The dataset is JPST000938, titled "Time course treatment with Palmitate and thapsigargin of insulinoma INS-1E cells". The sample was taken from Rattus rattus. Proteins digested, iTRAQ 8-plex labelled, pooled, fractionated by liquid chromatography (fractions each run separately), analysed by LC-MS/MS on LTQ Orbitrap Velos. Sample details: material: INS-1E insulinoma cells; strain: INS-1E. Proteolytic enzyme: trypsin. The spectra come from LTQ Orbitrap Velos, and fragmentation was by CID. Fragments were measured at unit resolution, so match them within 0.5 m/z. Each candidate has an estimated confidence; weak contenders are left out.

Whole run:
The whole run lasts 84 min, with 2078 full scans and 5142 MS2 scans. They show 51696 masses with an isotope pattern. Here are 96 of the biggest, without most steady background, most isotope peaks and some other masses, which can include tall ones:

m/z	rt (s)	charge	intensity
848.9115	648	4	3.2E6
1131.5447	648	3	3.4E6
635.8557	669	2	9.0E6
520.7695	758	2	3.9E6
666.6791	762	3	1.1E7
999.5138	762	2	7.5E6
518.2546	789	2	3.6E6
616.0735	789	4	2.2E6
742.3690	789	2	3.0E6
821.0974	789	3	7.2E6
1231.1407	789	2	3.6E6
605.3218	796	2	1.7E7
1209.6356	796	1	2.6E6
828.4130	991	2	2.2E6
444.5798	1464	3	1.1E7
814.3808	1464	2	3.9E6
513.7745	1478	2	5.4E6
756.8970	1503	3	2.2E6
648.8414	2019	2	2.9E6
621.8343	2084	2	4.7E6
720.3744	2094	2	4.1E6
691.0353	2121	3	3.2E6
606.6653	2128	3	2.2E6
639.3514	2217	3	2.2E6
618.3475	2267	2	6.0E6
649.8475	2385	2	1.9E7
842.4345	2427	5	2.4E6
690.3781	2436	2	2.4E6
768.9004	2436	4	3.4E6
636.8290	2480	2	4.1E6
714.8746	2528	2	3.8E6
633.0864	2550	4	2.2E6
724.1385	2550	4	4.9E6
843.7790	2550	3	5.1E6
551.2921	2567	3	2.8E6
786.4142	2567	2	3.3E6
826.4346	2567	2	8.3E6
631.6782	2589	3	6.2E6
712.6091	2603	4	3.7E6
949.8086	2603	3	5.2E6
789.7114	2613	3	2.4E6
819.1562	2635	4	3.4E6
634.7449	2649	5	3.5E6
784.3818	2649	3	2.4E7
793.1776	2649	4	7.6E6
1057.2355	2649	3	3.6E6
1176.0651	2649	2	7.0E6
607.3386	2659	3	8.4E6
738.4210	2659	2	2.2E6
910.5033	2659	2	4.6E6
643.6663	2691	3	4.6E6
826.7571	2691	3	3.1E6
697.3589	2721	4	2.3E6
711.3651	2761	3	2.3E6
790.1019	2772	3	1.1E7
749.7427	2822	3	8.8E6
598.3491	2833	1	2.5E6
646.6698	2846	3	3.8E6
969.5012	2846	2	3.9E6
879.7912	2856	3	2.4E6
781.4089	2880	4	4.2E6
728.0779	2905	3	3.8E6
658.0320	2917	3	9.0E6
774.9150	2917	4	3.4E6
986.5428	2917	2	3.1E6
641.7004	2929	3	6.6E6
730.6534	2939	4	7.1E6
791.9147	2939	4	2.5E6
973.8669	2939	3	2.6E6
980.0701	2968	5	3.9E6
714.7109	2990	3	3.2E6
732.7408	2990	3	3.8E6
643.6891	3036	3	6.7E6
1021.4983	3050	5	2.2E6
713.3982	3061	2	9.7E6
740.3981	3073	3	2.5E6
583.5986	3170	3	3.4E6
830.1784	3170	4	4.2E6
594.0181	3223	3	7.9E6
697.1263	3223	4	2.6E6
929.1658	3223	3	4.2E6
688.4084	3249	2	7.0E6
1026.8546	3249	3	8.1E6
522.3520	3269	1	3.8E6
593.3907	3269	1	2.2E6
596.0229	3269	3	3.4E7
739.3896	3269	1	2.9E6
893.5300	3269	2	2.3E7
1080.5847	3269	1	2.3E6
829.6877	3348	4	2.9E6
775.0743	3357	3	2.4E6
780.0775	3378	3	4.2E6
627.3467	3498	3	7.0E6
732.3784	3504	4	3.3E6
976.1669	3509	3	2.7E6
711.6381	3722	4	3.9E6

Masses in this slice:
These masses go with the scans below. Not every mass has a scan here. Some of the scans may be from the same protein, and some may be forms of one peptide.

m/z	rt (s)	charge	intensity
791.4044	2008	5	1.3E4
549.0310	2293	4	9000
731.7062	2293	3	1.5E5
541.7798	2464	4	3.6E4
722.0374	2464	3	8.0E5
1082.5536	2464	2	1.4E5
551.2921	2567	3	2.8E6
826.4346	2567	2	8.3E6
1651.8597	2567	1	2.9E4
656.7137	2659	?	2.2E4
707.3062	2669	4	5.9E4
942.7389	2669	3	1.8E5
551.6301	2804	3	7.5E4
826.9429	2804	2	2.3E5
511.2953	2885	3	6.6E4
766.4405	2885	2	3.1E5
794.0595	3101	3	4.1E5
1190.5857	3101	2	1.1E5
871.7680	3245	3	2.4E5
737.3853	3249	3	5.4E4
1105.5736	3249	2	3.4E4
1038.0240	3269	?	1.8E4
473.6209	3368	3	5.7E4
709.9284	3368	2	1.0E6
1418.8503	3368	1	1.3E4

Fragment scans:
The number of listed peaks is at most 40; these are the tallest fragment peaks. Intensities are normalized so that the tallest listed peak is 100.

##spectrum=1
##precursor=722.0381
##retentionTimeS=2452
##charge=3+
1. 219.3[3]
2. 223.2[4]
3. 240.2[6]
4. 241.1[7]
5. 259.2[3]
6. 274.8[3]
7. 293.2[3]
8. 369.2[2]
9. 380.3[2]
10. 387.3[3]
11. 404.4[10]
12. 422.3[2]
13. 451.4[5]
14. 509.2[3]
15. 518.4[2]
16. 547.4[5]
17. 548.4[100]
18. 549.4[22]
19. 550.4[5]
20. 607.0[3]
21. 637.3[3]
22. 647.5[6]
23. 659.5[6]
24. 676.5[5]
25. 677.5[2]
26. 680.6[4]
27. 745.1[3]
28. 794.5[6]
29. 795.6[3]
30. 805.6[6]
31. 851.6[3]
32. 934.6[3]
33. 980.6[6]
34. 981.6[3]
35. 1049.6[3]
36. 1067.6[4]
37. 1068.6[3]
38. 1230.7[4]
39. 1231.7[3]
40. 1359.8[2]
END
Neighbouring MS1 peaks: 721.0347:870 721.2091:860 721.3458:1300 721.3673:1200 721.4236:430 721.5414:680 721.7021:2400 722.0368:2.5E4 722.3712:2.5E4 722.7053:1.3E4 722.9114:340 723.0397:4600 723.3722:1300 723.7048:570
Ion assignments: 451.4 = y1, 548.4 = y2, 274.8 = y2(2+), 676.5 = y3, 805.6 = y4, 934.6 = y5, 404.4 = b1, 518.4 = b2, 647.5 = b3, 794.5 = b4, 851.6 = b5, 980.6 = b6, 1067.6 = b7, 1230.7 = b8, 1359.8 = b9, 680.6 = b9(2+), 745.1 = b10(2+), 659.5 = y3-NH3, 1049.6 = b7-H2O, 607.0 = b8-H2O(2+), 677.5 = y3 iso1, 795.6 = b4 iso1, 981.6 = b6 iso1, 1068.6 = b7 iso1, 1231.7 = b8 iso1
Candidates, best first:
1. (+304.21)-VNEFGESYEEQPK(+304.21): 99%
From: Lipid scramblase CLPTM1L (Clptm1l, A6JUX5, Rattus norvegicus)

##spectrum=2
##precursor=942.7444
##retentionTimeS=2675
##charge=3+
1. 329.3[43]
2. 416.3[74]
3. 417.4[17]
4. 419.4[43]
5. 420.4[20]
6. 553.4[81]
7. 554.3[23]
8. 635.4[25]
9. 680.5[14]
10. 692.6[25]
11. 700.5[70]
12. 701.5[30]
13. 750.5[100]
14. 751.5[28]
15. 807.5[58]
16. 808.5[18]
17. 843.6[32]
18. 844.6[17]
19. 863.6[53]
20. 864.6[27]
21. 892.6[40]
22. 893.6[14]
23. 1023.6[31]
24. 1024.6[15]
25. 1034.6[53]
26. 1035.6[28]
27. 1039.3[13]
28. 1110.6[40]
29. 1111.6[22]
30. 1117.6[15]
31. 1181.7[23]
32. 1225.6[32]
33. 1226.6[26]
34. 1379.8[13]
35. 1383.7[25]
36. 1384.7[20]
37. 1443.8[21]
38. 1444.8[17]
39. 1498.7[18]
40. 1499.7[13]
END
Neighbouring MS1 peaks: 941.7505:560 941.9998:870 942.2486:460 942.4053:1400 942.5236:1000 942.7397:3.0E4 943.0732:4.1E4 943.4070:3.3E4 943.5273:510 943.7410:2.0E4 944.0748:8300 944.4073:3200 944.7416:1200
Ion assignments: 329.3 = y3, 416.3 = y4, 553.4 = y5, 700.5 = y6, 863.6 = y7, 1023.6 = y8, 1110.6 = y9, 1225.6 = y10, 1383.7 = y12, 692.6 = y12(2+), 1498.7 = y13, 1039.3 = y18(2+), 419.4 = b1, 635.4 = b3, 750.5 = b4, 807.5 = b5, 1034.6 = b7, 1181.7 = b8, 1443.8 = b10, 892.6 = a6, 417.4 = y4 iso1, 554.3 = y5 iso1, 701.5 = y6 iso1, 751.5 = b4 iso1, 808.5 = b5 iso1, 864.6 = y7 iso1, 1024.6 = y8 iso1, 1035.6 = b7 iso1, 1111.6 = y9 iso1, 1226.6 = y10 iso1, 1384.7 = y12 iso1, 1444.8 = b10 iso1, 1499.7 = y13 iso1
Candidates, best first:
1. (+304.21)-NSEDGLNM(+15.99)FDGTDSC(+57.02)YFHSGPR: 90%
From: 1,4-alpha-glucan branching enzyme (Gbe1, A0A0G2JTB2, Rattus norvegicus)

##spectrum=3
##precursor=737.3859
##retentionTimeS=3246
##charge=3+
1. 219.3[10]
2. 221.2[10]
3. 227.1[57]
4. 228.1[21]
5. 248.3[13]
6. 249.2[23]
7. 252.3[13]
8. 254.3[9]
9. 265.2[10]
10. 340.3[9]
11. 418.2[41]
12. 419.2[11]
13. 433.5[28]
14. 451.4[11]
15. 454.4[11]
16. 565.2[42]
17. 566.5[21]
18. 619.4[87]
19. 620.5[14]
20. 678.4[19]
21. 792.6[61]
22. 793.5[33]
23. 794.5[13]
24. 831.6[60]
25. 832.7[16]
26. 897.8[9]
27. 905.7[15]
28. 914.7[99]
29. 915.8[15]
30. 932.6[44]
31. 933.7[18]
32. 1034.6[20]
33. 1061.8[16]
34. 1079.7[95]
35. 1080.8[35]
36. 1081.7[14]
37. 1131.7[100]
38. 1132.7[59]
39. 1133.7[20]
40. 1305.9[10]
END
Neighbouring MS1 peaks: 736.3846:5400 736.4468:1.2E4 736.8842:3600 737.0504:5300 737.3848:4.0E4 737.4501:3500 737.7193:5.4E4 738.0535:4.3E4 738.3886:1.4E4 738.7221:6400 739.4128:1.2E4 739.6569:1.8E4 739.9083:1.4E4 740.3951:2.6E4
Ion assignments: 418.2 = y3, 565.2 = y4, 678.4 = y5, 792.6 = y6, 905.7 = y7, 1034.6 = y8, 1131.7 = y9, 566.5 = y9(2+), 433.5 = b1, 619.4 = b3, 831.6 = b5, 932.6 = b6, 1079.7 = b7, 1305.9 = b9, 914.7 = b6-H2O, 1061.8 = b7-H2O, 419.2 = y3 iso1, 620.5 = b3 iso1, 793.5 = y6 iso1, 832.7 = b5 iso1, 915.8 = b6-H2O iso1, 933.7 = b6 iso1, 1080.8 = b7 iso1, 1132.7 = y9 iso1
Candidates, best first:
1. (+304.21)-QADIVTFPEINLM(+15.99)NER: 99%
From: Spectrin repeat containing nuclear envelope protein 1 (Syne1, A0ABK0LEP2, Rattus norvegicus)

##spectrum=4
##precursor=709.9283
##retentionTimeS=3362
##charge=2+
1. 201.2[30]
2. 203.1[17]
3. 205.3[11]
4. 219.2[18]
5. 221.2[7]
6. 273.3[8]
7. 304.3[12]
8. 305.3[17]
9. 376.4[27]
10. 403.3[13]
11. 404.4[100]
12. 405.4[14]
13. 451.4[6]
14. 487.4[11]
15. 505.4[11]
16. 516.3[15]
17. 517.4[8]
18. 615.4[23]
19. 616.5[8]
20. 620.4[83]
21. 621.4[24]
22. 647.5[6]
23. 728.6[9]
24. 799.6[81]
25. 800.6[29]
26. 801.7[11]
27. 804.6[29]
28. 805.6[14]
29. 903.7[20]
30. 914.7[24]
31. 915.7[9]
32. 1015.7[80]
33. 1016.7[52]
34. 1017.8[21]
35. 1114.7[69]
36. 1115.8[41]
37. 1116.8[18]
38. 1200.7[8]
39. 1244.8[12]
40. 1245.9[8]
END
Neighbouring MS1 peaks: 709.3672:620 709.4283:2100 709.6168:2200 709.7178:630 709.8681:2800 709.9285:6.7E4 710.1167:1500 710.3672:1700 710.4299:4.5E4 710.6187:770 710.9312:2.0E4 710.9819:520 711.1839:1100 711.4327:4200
Ion assignments: 403.3 = y3, 516.3 = y4, 615.4 = y5, 728.6 = y6, 799.6 = y7, 914.7 = y8, 1015.7 = y9, 404.4 = b1, 505.4 = b2, 620.4 = b3, 804.6 = b5, 903.7 = b6, 1244.8 = b9, 273.3 = y2-NH3, 487.4 = b2-H2O, 376.4 = a1, 405.4 = b1 iso1, 616.5 = y5 iso1, 621.4 = b3 iso1, 800.6 = y7 iso1, 805.6 = b5 iso1, 915.7 = y8 iso1, 1245.9 = b9 iso1
Candidates, best first:
1. (+304.21)-VTDAIVLLDR: 99%
From: Uridine 5'-monophosphate synthase (Umps, A0ABK0M2N2, Rattus norvegicus)

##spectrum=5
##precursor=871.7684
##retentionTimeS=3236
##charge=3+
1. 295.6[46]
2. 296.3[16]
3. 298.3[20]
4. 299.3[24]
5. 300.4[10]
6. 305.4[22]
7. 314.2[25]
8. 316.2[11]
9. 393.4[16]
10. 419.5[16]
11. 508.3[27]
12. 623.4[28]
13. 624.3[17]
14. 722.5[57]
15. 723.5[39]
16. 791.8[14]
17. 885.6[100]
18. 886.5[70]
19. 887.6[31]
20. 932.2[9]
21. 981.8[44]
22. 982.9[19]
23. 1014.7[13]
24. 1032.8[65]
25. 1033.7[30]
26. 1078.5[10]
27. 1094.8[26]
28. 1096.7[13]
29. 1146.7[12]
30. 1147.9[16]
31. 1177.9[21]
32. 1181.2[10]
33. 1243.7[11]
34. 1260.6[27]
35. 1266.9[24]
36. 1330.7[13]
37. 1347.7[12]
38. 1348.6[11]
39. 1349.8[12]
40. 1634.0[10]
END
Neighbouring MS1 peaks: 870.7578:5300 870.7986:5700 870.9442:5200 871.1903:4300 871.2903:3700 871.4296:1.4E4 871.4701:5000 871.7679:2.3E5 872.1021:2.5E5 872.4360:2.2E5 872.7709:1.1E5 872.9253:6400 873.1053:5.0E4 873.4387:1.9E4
Ion assignments: 393.4 = y3, 508.3 = y4, 623.4 = y5, 722.5 = y6, 885.6 = y7, 1032.8 = y8, 1146.7 = y9, 1260.6 = y10, 1347.7 = y11, 295.6 = b2(2+), 981.8 = b5, 1094.8 = b6, 1266.9 = b8, 791.8 = b11(2+), 1014.7 = y8-H2O, 1243.7 = y10-NH3, 1330.7 = y11-NH3, 1177.9 = b7-H2O, 886.5 = y7 iso1, 982.9 = b5 iso1, 1033.7 = y8 iso1, 1348.6 = y11 iso1
Candidates, best first:
1. (+304.21)-REYLDLTASNNFYVDDFAR: 99%
From: UDP-glucose:glycoprotein glucosyltransferase 1 (Uggt1, Q9JLA3, Rattus norvegicus)

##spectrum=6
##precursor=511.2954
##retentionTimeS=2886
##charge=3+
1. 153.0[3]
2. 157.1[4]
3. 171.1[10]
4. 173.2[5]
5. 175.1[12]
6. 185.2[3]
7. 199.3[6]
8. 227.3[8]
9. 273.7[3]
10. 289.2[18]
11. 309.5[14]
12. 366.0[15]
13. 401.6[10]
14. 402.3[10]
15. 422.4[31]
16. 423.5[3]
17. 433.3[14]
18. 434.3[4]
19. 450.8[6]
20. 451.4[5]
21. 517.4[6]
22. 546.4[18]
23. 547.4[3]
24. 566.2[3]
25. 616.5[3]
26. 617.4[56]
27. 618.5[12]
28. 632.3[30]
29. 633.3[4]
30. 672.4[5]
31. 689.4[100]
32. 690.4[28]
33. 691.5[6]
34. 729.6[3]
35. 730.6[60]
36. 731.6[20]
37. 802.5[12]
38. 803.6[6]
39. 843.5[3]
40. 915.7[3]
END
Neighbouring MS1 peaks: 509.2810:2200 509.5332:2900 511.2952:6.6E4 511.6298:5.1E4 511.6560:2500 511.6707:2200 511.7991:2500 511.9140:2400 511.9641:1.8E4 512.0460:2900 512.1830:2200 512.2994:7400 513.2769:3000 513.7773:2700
Ion assignments: 175.1 = y1, 289.2 = y2, 402.3 = y3, 517.4 = y4, 632.3 = y5, 689.4 = y6, 802.5 = y7, 401.6 = y7(2+), 915.7 = y8, 433.3 = b1, 546.4 = b2, 617.4 = b3, 309.5 = b3(2+), 730.6 = b4, 366.0 = b4(2+), 843.5 = b5, 422.4 = b5(2+), 157.1 = y1-H2O, 672.4 = y6-NH3, 434.3 = b1 iso1, 547.4 = b2 iso1, 618.5 = b3 iso1, 633.3 = y5 iso1, 690.4 = y6 iso1, 731.6 = b4 iso1, 803.6 = y7 iso1
Candidates, best first:
1. (+304.21)-QLALIGDDINR: 99%
From: BCL2-antagonist/killer 1, isoform CRA_a (Bak1, A6JJK5, Rattus norvegicus)

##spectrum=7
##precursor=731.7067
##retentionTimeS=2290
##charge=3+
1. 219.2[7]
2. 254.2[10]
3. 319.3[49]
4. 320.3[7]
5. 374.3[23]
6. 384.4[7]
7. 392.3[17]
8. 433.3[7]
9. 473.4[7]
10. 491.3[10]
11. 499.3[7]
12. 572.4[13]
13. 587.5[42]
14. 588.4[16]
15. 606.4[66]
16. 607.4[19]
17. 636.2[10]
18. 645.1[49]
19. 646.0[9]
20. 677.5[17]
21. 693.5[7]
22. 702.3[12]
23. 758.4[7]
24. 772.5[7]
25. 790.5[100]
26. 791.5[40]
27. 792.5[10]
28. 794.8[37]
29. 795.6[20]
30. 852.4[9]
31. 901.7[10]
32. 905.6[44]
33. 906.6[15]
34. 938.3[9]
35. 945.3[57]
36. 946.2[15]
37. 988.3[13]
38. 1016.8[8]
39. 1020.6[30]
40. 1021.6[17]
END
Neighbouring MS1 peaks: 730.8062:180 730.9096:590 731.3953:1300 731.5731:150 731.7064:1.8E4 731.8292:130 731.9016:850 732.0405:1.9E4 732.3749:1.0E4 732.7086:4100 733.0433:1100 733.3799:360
Ion assignments: 319.3 = y3, 790.5 = y8, 587.5 = y11(2+), 645.1 = y12(2+), 794.8 = y15(2+), 852.4 = y16(2+), 901.7 = y17(2+), 392.3 = b1, 491.3 = b2, 606.4 = b3, 677.5 = b4, 905.6 = b6, 1020.6 = b7, 938.3 = b15(2+), 473.4 = b2-H2O, 702.3 = y13(2+) or b10(2+), 607.4 = b3 iso1, 791.5 = y8 iso1, 906.6 = b6 iso1, 1021.6 = b7 iso1
Candidates, best first:
1. (+304.21)-SVDALDDINRPGSTESGR: 99%
From: Lipolysis-stimulated lipoprotein receptor (Lsr, Q9WU74, Rattus norvegicus)

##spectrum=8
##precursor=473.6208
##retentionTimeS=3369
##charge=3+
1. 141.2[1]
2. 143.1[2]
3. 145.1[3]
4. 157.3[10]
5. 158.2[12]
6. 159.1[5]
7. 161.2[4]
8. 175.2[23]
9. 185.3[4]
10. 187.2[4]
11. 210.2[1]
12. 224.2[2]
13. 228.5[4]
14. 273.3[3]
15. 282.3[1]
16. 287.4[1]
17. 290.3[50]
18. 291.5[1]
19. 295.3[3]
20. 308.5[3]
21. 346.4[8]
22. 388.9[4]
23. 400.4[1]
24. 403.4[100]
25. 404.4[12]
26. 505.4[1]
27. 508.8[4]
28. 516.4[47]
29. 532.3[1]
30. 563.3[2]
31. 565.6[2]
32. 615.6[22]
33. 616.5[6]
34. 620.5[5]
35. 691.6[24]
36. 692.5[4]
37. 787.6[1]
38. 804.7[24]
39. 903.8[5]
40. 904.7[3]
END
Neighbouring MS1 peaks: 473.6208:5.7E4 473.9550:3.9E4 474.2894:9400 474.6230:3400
Same neutral mass as scan 4, at another charge and at about the same time. Recurring here: scan 4's b3, b5, b6, y3, y4 and y5.
Ion assignments: 175.2 = y1, 290.3 = y2, 403.4 = y3, 516.4 = y4, 615.6 = y5, 308.5 = y5(2+), 620.5 = b3, 691.6 = b4, 346.4 = b4(2+), 804.7 = b5, 903.8 = b6, 565.6 = b8(2+), 157.3 = y1-H2O, 158.2 = y1-NH3, 273.3 = y2-NH3, 616.5 = y5 iso1, 692.5 = b4 iso1, 904.7 = b6 iso1
Candidates, best first:
1. (+304.21)-VTDAIVLLDR: 99%
From: Uridine 5'-monophosphate synthase (Umps, A0ABK0M2N2, Rattus norvegicus)

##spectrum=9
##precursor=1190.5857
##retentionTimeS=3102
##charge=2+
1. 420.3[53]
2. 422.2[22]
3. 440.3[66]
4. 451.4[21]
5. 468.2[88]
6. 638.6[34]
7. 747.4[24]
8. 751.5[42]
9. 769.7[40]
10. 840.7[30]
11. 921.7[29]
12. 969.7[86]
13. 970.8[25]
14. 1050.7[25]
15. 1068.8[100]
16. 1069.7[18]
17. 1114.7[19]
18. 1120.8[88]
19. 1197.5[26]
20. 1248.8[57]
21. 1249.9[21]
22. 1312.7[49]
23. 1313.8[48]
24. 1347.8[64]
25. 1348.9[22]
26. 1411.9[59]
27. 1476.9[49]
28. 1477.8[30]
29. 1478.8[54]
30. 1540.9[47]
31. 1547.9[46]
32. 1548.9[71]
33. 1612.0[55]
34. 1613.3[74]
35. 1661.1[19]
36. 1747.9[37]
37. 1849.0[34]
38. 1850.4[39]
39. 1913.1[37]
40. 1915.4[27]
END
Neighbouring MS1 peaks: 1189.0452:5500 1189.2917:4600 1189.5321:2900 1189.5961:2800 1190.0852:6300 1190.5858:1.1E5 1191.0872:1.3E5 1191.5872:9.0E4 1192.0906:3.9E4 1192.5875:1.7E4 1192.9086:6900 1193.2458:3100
Ion assignments: 451.4 = y3, 1312.7 = y10, 1411.9 = y11, 1540.9 = y12, 1612.0 = y13, 1913.1 = y16, 468.2 = b1, 769.7 = b4, 840.7 = b5, 969.7 = b6, 1068.8 = b7, 638.6 = b3-H2O, 751.5 = b4-H2O, 1050.7 = b7-H2O, 440.3 = a1, 970.8 = b6 iso1, 1069.7 = b7 iso1, 1313.8 = y10 iso1
Candidates, best first:
1. (+304.21)-YTSIAEVQAQM(+15.99)EEEYLR: 90%
From: Striatin-interacting protein 1 (Strip1, G3V8E2, Rattus norvegicus)

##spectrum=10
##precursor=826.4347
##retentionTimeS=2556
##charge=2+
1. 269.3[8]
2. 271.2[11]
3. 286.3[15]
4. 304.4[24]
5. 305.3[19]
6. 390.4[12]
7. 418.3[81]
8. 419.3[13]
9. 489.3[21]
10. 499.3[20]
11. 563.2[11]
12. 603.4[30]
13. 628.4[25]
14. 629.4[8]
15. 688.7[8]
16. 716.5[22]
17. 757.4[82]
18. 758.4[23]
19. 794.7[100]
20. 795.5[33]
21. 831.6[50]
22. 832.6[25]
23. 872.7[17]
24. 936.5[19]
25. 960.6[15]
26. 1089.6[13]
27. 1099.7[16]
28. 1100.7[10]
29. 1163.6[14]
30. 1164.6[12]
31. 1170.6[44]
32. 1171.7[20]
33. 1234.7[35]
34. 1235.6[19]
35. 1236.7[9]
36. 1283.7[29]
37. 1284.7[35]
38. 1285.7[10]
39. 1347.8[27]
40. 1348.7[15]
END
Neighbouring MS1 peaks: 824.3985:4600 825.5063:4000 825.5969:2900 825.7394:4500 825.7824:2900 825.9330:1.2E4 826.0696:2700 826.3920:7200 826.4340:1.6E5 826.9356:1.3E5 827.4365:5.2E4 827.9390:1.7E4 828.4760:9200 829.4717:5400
Ion assignments: 563.2 = y4, 936.5 = y7, 1163.6 = y9, 1234.7 = y10, 418.3 = b1, 489.3 = b2, 603.4 = b3, 716.5 = b4, 831.6 = b5, 960.6 = b6, 1089.6 = b7, 286.3 = y2-NH3, 390.4 = a1, 419.3 = b1 iso1, 832.6 = b5 iso1, 1164.6 = y9 iso1, 1235.6 = y10 iso1
Candidates, best first:
1. (+304.21)-LANIDEEM(+15.99)LQR: 99%
From: Arginine--tRNA ligase, cytoplasmic (Rars1, P40329, Rattus norvegicus)

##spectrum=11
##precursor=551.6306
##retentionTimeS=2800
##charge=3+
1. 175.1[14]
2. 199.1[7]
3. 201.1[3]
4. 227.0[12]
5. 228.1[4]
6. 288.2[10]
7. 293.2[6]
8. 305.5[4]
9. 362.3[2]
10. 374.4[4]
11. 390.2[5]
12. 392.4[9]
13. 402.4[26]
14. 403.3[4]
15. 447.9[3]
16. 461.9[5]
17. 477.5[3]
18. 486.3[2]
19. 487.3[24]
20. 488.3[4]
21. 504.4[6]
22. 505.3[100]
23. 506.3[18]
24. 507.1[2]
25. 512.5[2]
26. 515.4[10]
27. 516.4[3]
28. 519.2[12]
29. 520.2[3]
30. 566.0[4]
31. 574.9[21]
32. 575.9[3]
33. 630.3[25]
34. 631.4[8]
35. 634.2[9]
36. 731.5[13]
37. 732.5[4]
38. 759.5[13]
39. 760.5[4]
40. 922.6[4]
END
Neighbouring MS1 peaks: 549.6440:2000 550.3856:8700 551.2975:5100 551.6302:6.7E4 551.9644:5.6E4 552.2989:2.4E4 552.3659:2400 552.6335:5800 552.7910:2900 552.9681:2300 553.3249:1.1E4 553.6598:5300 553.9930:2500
Ion assignments: 175.1 = y1, 288.2 = y2, 402.4 = y3, 515.4 = y4, 630.3 = y5, 759.5 = y6, 922.6 = y7, 461.9 = y7(2+), 574.9 = y9(2+), 392.4 = b1, 505.3 = b2, 731.5 = b4, 447.9 = b5(2+), 512.5 = b6(2+), 487.3 = b2-H2O, 477.5 = a2, 403.3 = y3 iso1, 488.3 = b2-H2O iso1, 506.3 = b2 iso1, 516.4 = y4 iso1, 732.5 = b4 iso1, 760.5 = y6 iso1
Candidates, best first:
1. (+304.21)-SIPEYEDINLR: 99%
From: Holocarboxylase synthetase (Hlcs, D4AA38, Rattus norvegicus)

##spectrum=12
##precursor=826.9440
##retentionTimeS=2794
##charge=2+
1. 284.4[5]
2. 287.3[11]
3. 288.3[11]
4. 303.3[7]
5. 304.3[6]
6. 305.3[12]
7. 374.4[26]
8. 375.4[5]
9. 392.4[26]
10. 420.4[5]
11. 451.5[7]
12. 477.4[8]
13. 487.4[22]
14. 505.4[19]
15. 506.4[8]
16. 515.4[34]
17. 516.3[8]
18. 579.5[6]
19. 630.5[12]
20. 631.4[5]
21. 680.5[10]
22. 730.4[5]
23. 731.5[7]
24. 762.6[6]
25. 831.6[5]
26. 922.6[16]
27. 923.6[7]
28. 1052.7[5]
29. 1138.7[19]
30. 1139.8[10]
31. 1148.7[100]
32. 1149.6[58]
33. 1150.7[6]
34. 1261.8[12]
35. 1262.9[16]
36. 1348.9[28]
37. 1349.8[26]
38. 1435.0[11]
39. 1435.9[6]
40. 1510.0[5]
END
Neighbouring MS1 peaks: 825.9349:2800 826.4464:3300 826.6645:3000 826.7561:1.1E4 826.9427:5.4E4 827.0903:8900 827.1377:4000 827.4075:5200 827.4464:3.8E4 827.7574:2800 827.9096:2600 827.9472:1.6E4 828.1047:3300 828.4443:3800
Same neutral mass as scan 11, at another charge and at about the same time. The peaks in common include scan 11's b1, b2, b4, y2, y4, y5 and y7.
Ion assignments: 288.3 = y2, 515.4 = y4, 630.5 = y5, 922.6 = y7, 1148.7 = y9, 1261.8 = y10, 392.4 = b1, 505.4 = b2, 731.5 = b4, 1138.7 = b7, 487.4 = b2-H2O, 1348.9 = b9-NH3, 477.4 = a2, 506.4 = b2 iso1, 516.3 = y4 iso1, 923.6 = y7 iso1, 1139.8 = b7 iso1, 1149.6 = y9 iso1, 1349.8 = b9-NH3 iso1
Candidates, best first:
1. (+304.21)-SIPEYEDINLR: 99%
From: Holocarboxylase synthetase (Hlcs, D4AA38, Rattus norvegicus)

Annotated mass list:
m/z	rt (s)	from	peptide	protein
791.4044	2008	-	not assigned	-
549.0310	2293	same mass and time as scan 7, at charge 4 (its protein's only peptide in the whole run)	(+304.21)-SVDALDDINRPGSTESGR	Lsr (rests on one peptide)
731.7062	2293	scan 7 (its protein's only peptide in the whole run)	(+304.21)-SVDALDDINRPGSTESGR	Lsr (rests on one peptide)
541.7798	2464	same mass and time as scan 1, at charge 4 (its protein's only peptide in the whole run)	(+304.21)-VNEFGESYEEQPK(+304.21)	Clptm1l (rests on one peptide)
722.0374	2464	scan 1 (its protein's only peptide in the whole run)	(+304.21)-VNEFGESYEEQPK(+304.21)	Clptm1l (rests on one peptide)
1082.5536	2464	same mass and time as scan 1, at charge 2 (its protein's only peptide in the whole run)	(+304.21)-VNEFGESYEEQPK(+304.21)	Clptm1l (rests on one peptide)
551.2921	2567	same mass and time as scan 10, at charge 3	(+304.21)-LANIDEEM(+15.99)LQR	Rars1
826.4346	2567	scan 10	(+304.21)-LANIDEEM(+15.99)LQR	Rars1
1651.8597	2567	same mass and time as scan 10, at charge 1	(+304.21)-LANIDEEM(+15.99)LQR	Rars1
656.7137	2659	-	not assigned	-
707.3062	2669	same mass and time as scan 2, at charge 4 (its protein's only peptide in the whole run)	(+304.21)-NSEDGLNM(+15.99)FDGTDSC(+57.02)YFHSGPR	Gbe1 (rests on one peptide)
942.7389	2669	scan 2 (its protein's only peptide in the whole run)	(+304.21)-NSEDGLNM(+15.99)FDGTDSC(+57.02)YFHSGPR	Gbe1 (rests on one peptide)
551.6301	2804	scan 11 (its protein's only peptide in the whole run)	(+304.21)-SIPEYEDINLR	Hlcs (rests on one peptide)
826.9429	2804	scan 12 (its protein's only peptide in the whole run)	(+304.21)-SIPEYEDINLR	Hlcs (rests on one peptide)
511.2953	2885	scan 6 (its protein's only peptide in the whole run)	(+304.21)-QLALIGDDINR	Bak1 (rests on one peptide)
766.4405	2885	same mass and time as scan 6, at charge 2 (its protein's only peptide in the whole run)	(+304.21)-QLALIGDDINR	Bak1 (rests on one peptide)
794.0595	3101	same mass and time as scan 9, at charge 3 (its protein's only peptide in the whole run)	(+304.21)-YTSIAEVQAQM(+15.99)EEEYLR	Strip1 (rests on one peptide)
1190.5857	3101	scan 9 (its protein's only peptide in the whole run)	(+304.21)-YTSIAEVQAQM(+15.99)EEEYLR	Strip1 (rests on one peptide)
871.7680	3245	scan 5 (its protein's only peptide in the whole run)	(+304.21)-REYLDLTASNNFYVDDFAR	Uggt1 (rests on one peptide)
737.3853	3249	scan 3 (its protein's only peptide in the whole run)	(+304.21)-QADIVTFPEINLM(+15.99)NER	Syne1 (rests on one peptide)
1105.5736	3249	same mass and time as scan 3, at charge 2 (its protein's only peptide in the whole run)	(+304.21)-QADIVTFPEINLM(+15.99)NER	Syne1 (rests on one peptide)
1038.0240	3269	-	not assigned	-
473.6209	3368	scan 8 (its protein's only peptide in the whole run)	(+304.21)-VTDAIVLLDR	Umps (rests on one peptide)
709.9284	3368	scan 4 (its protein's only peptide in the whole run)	(+304.21)-VTDAIVLLDR	Umps (rests on one peptide)
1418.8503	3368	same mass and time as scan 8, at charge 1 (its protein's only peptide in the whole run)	(+304.21)-VTDAIVLLDR	Umps (rests on one peptide)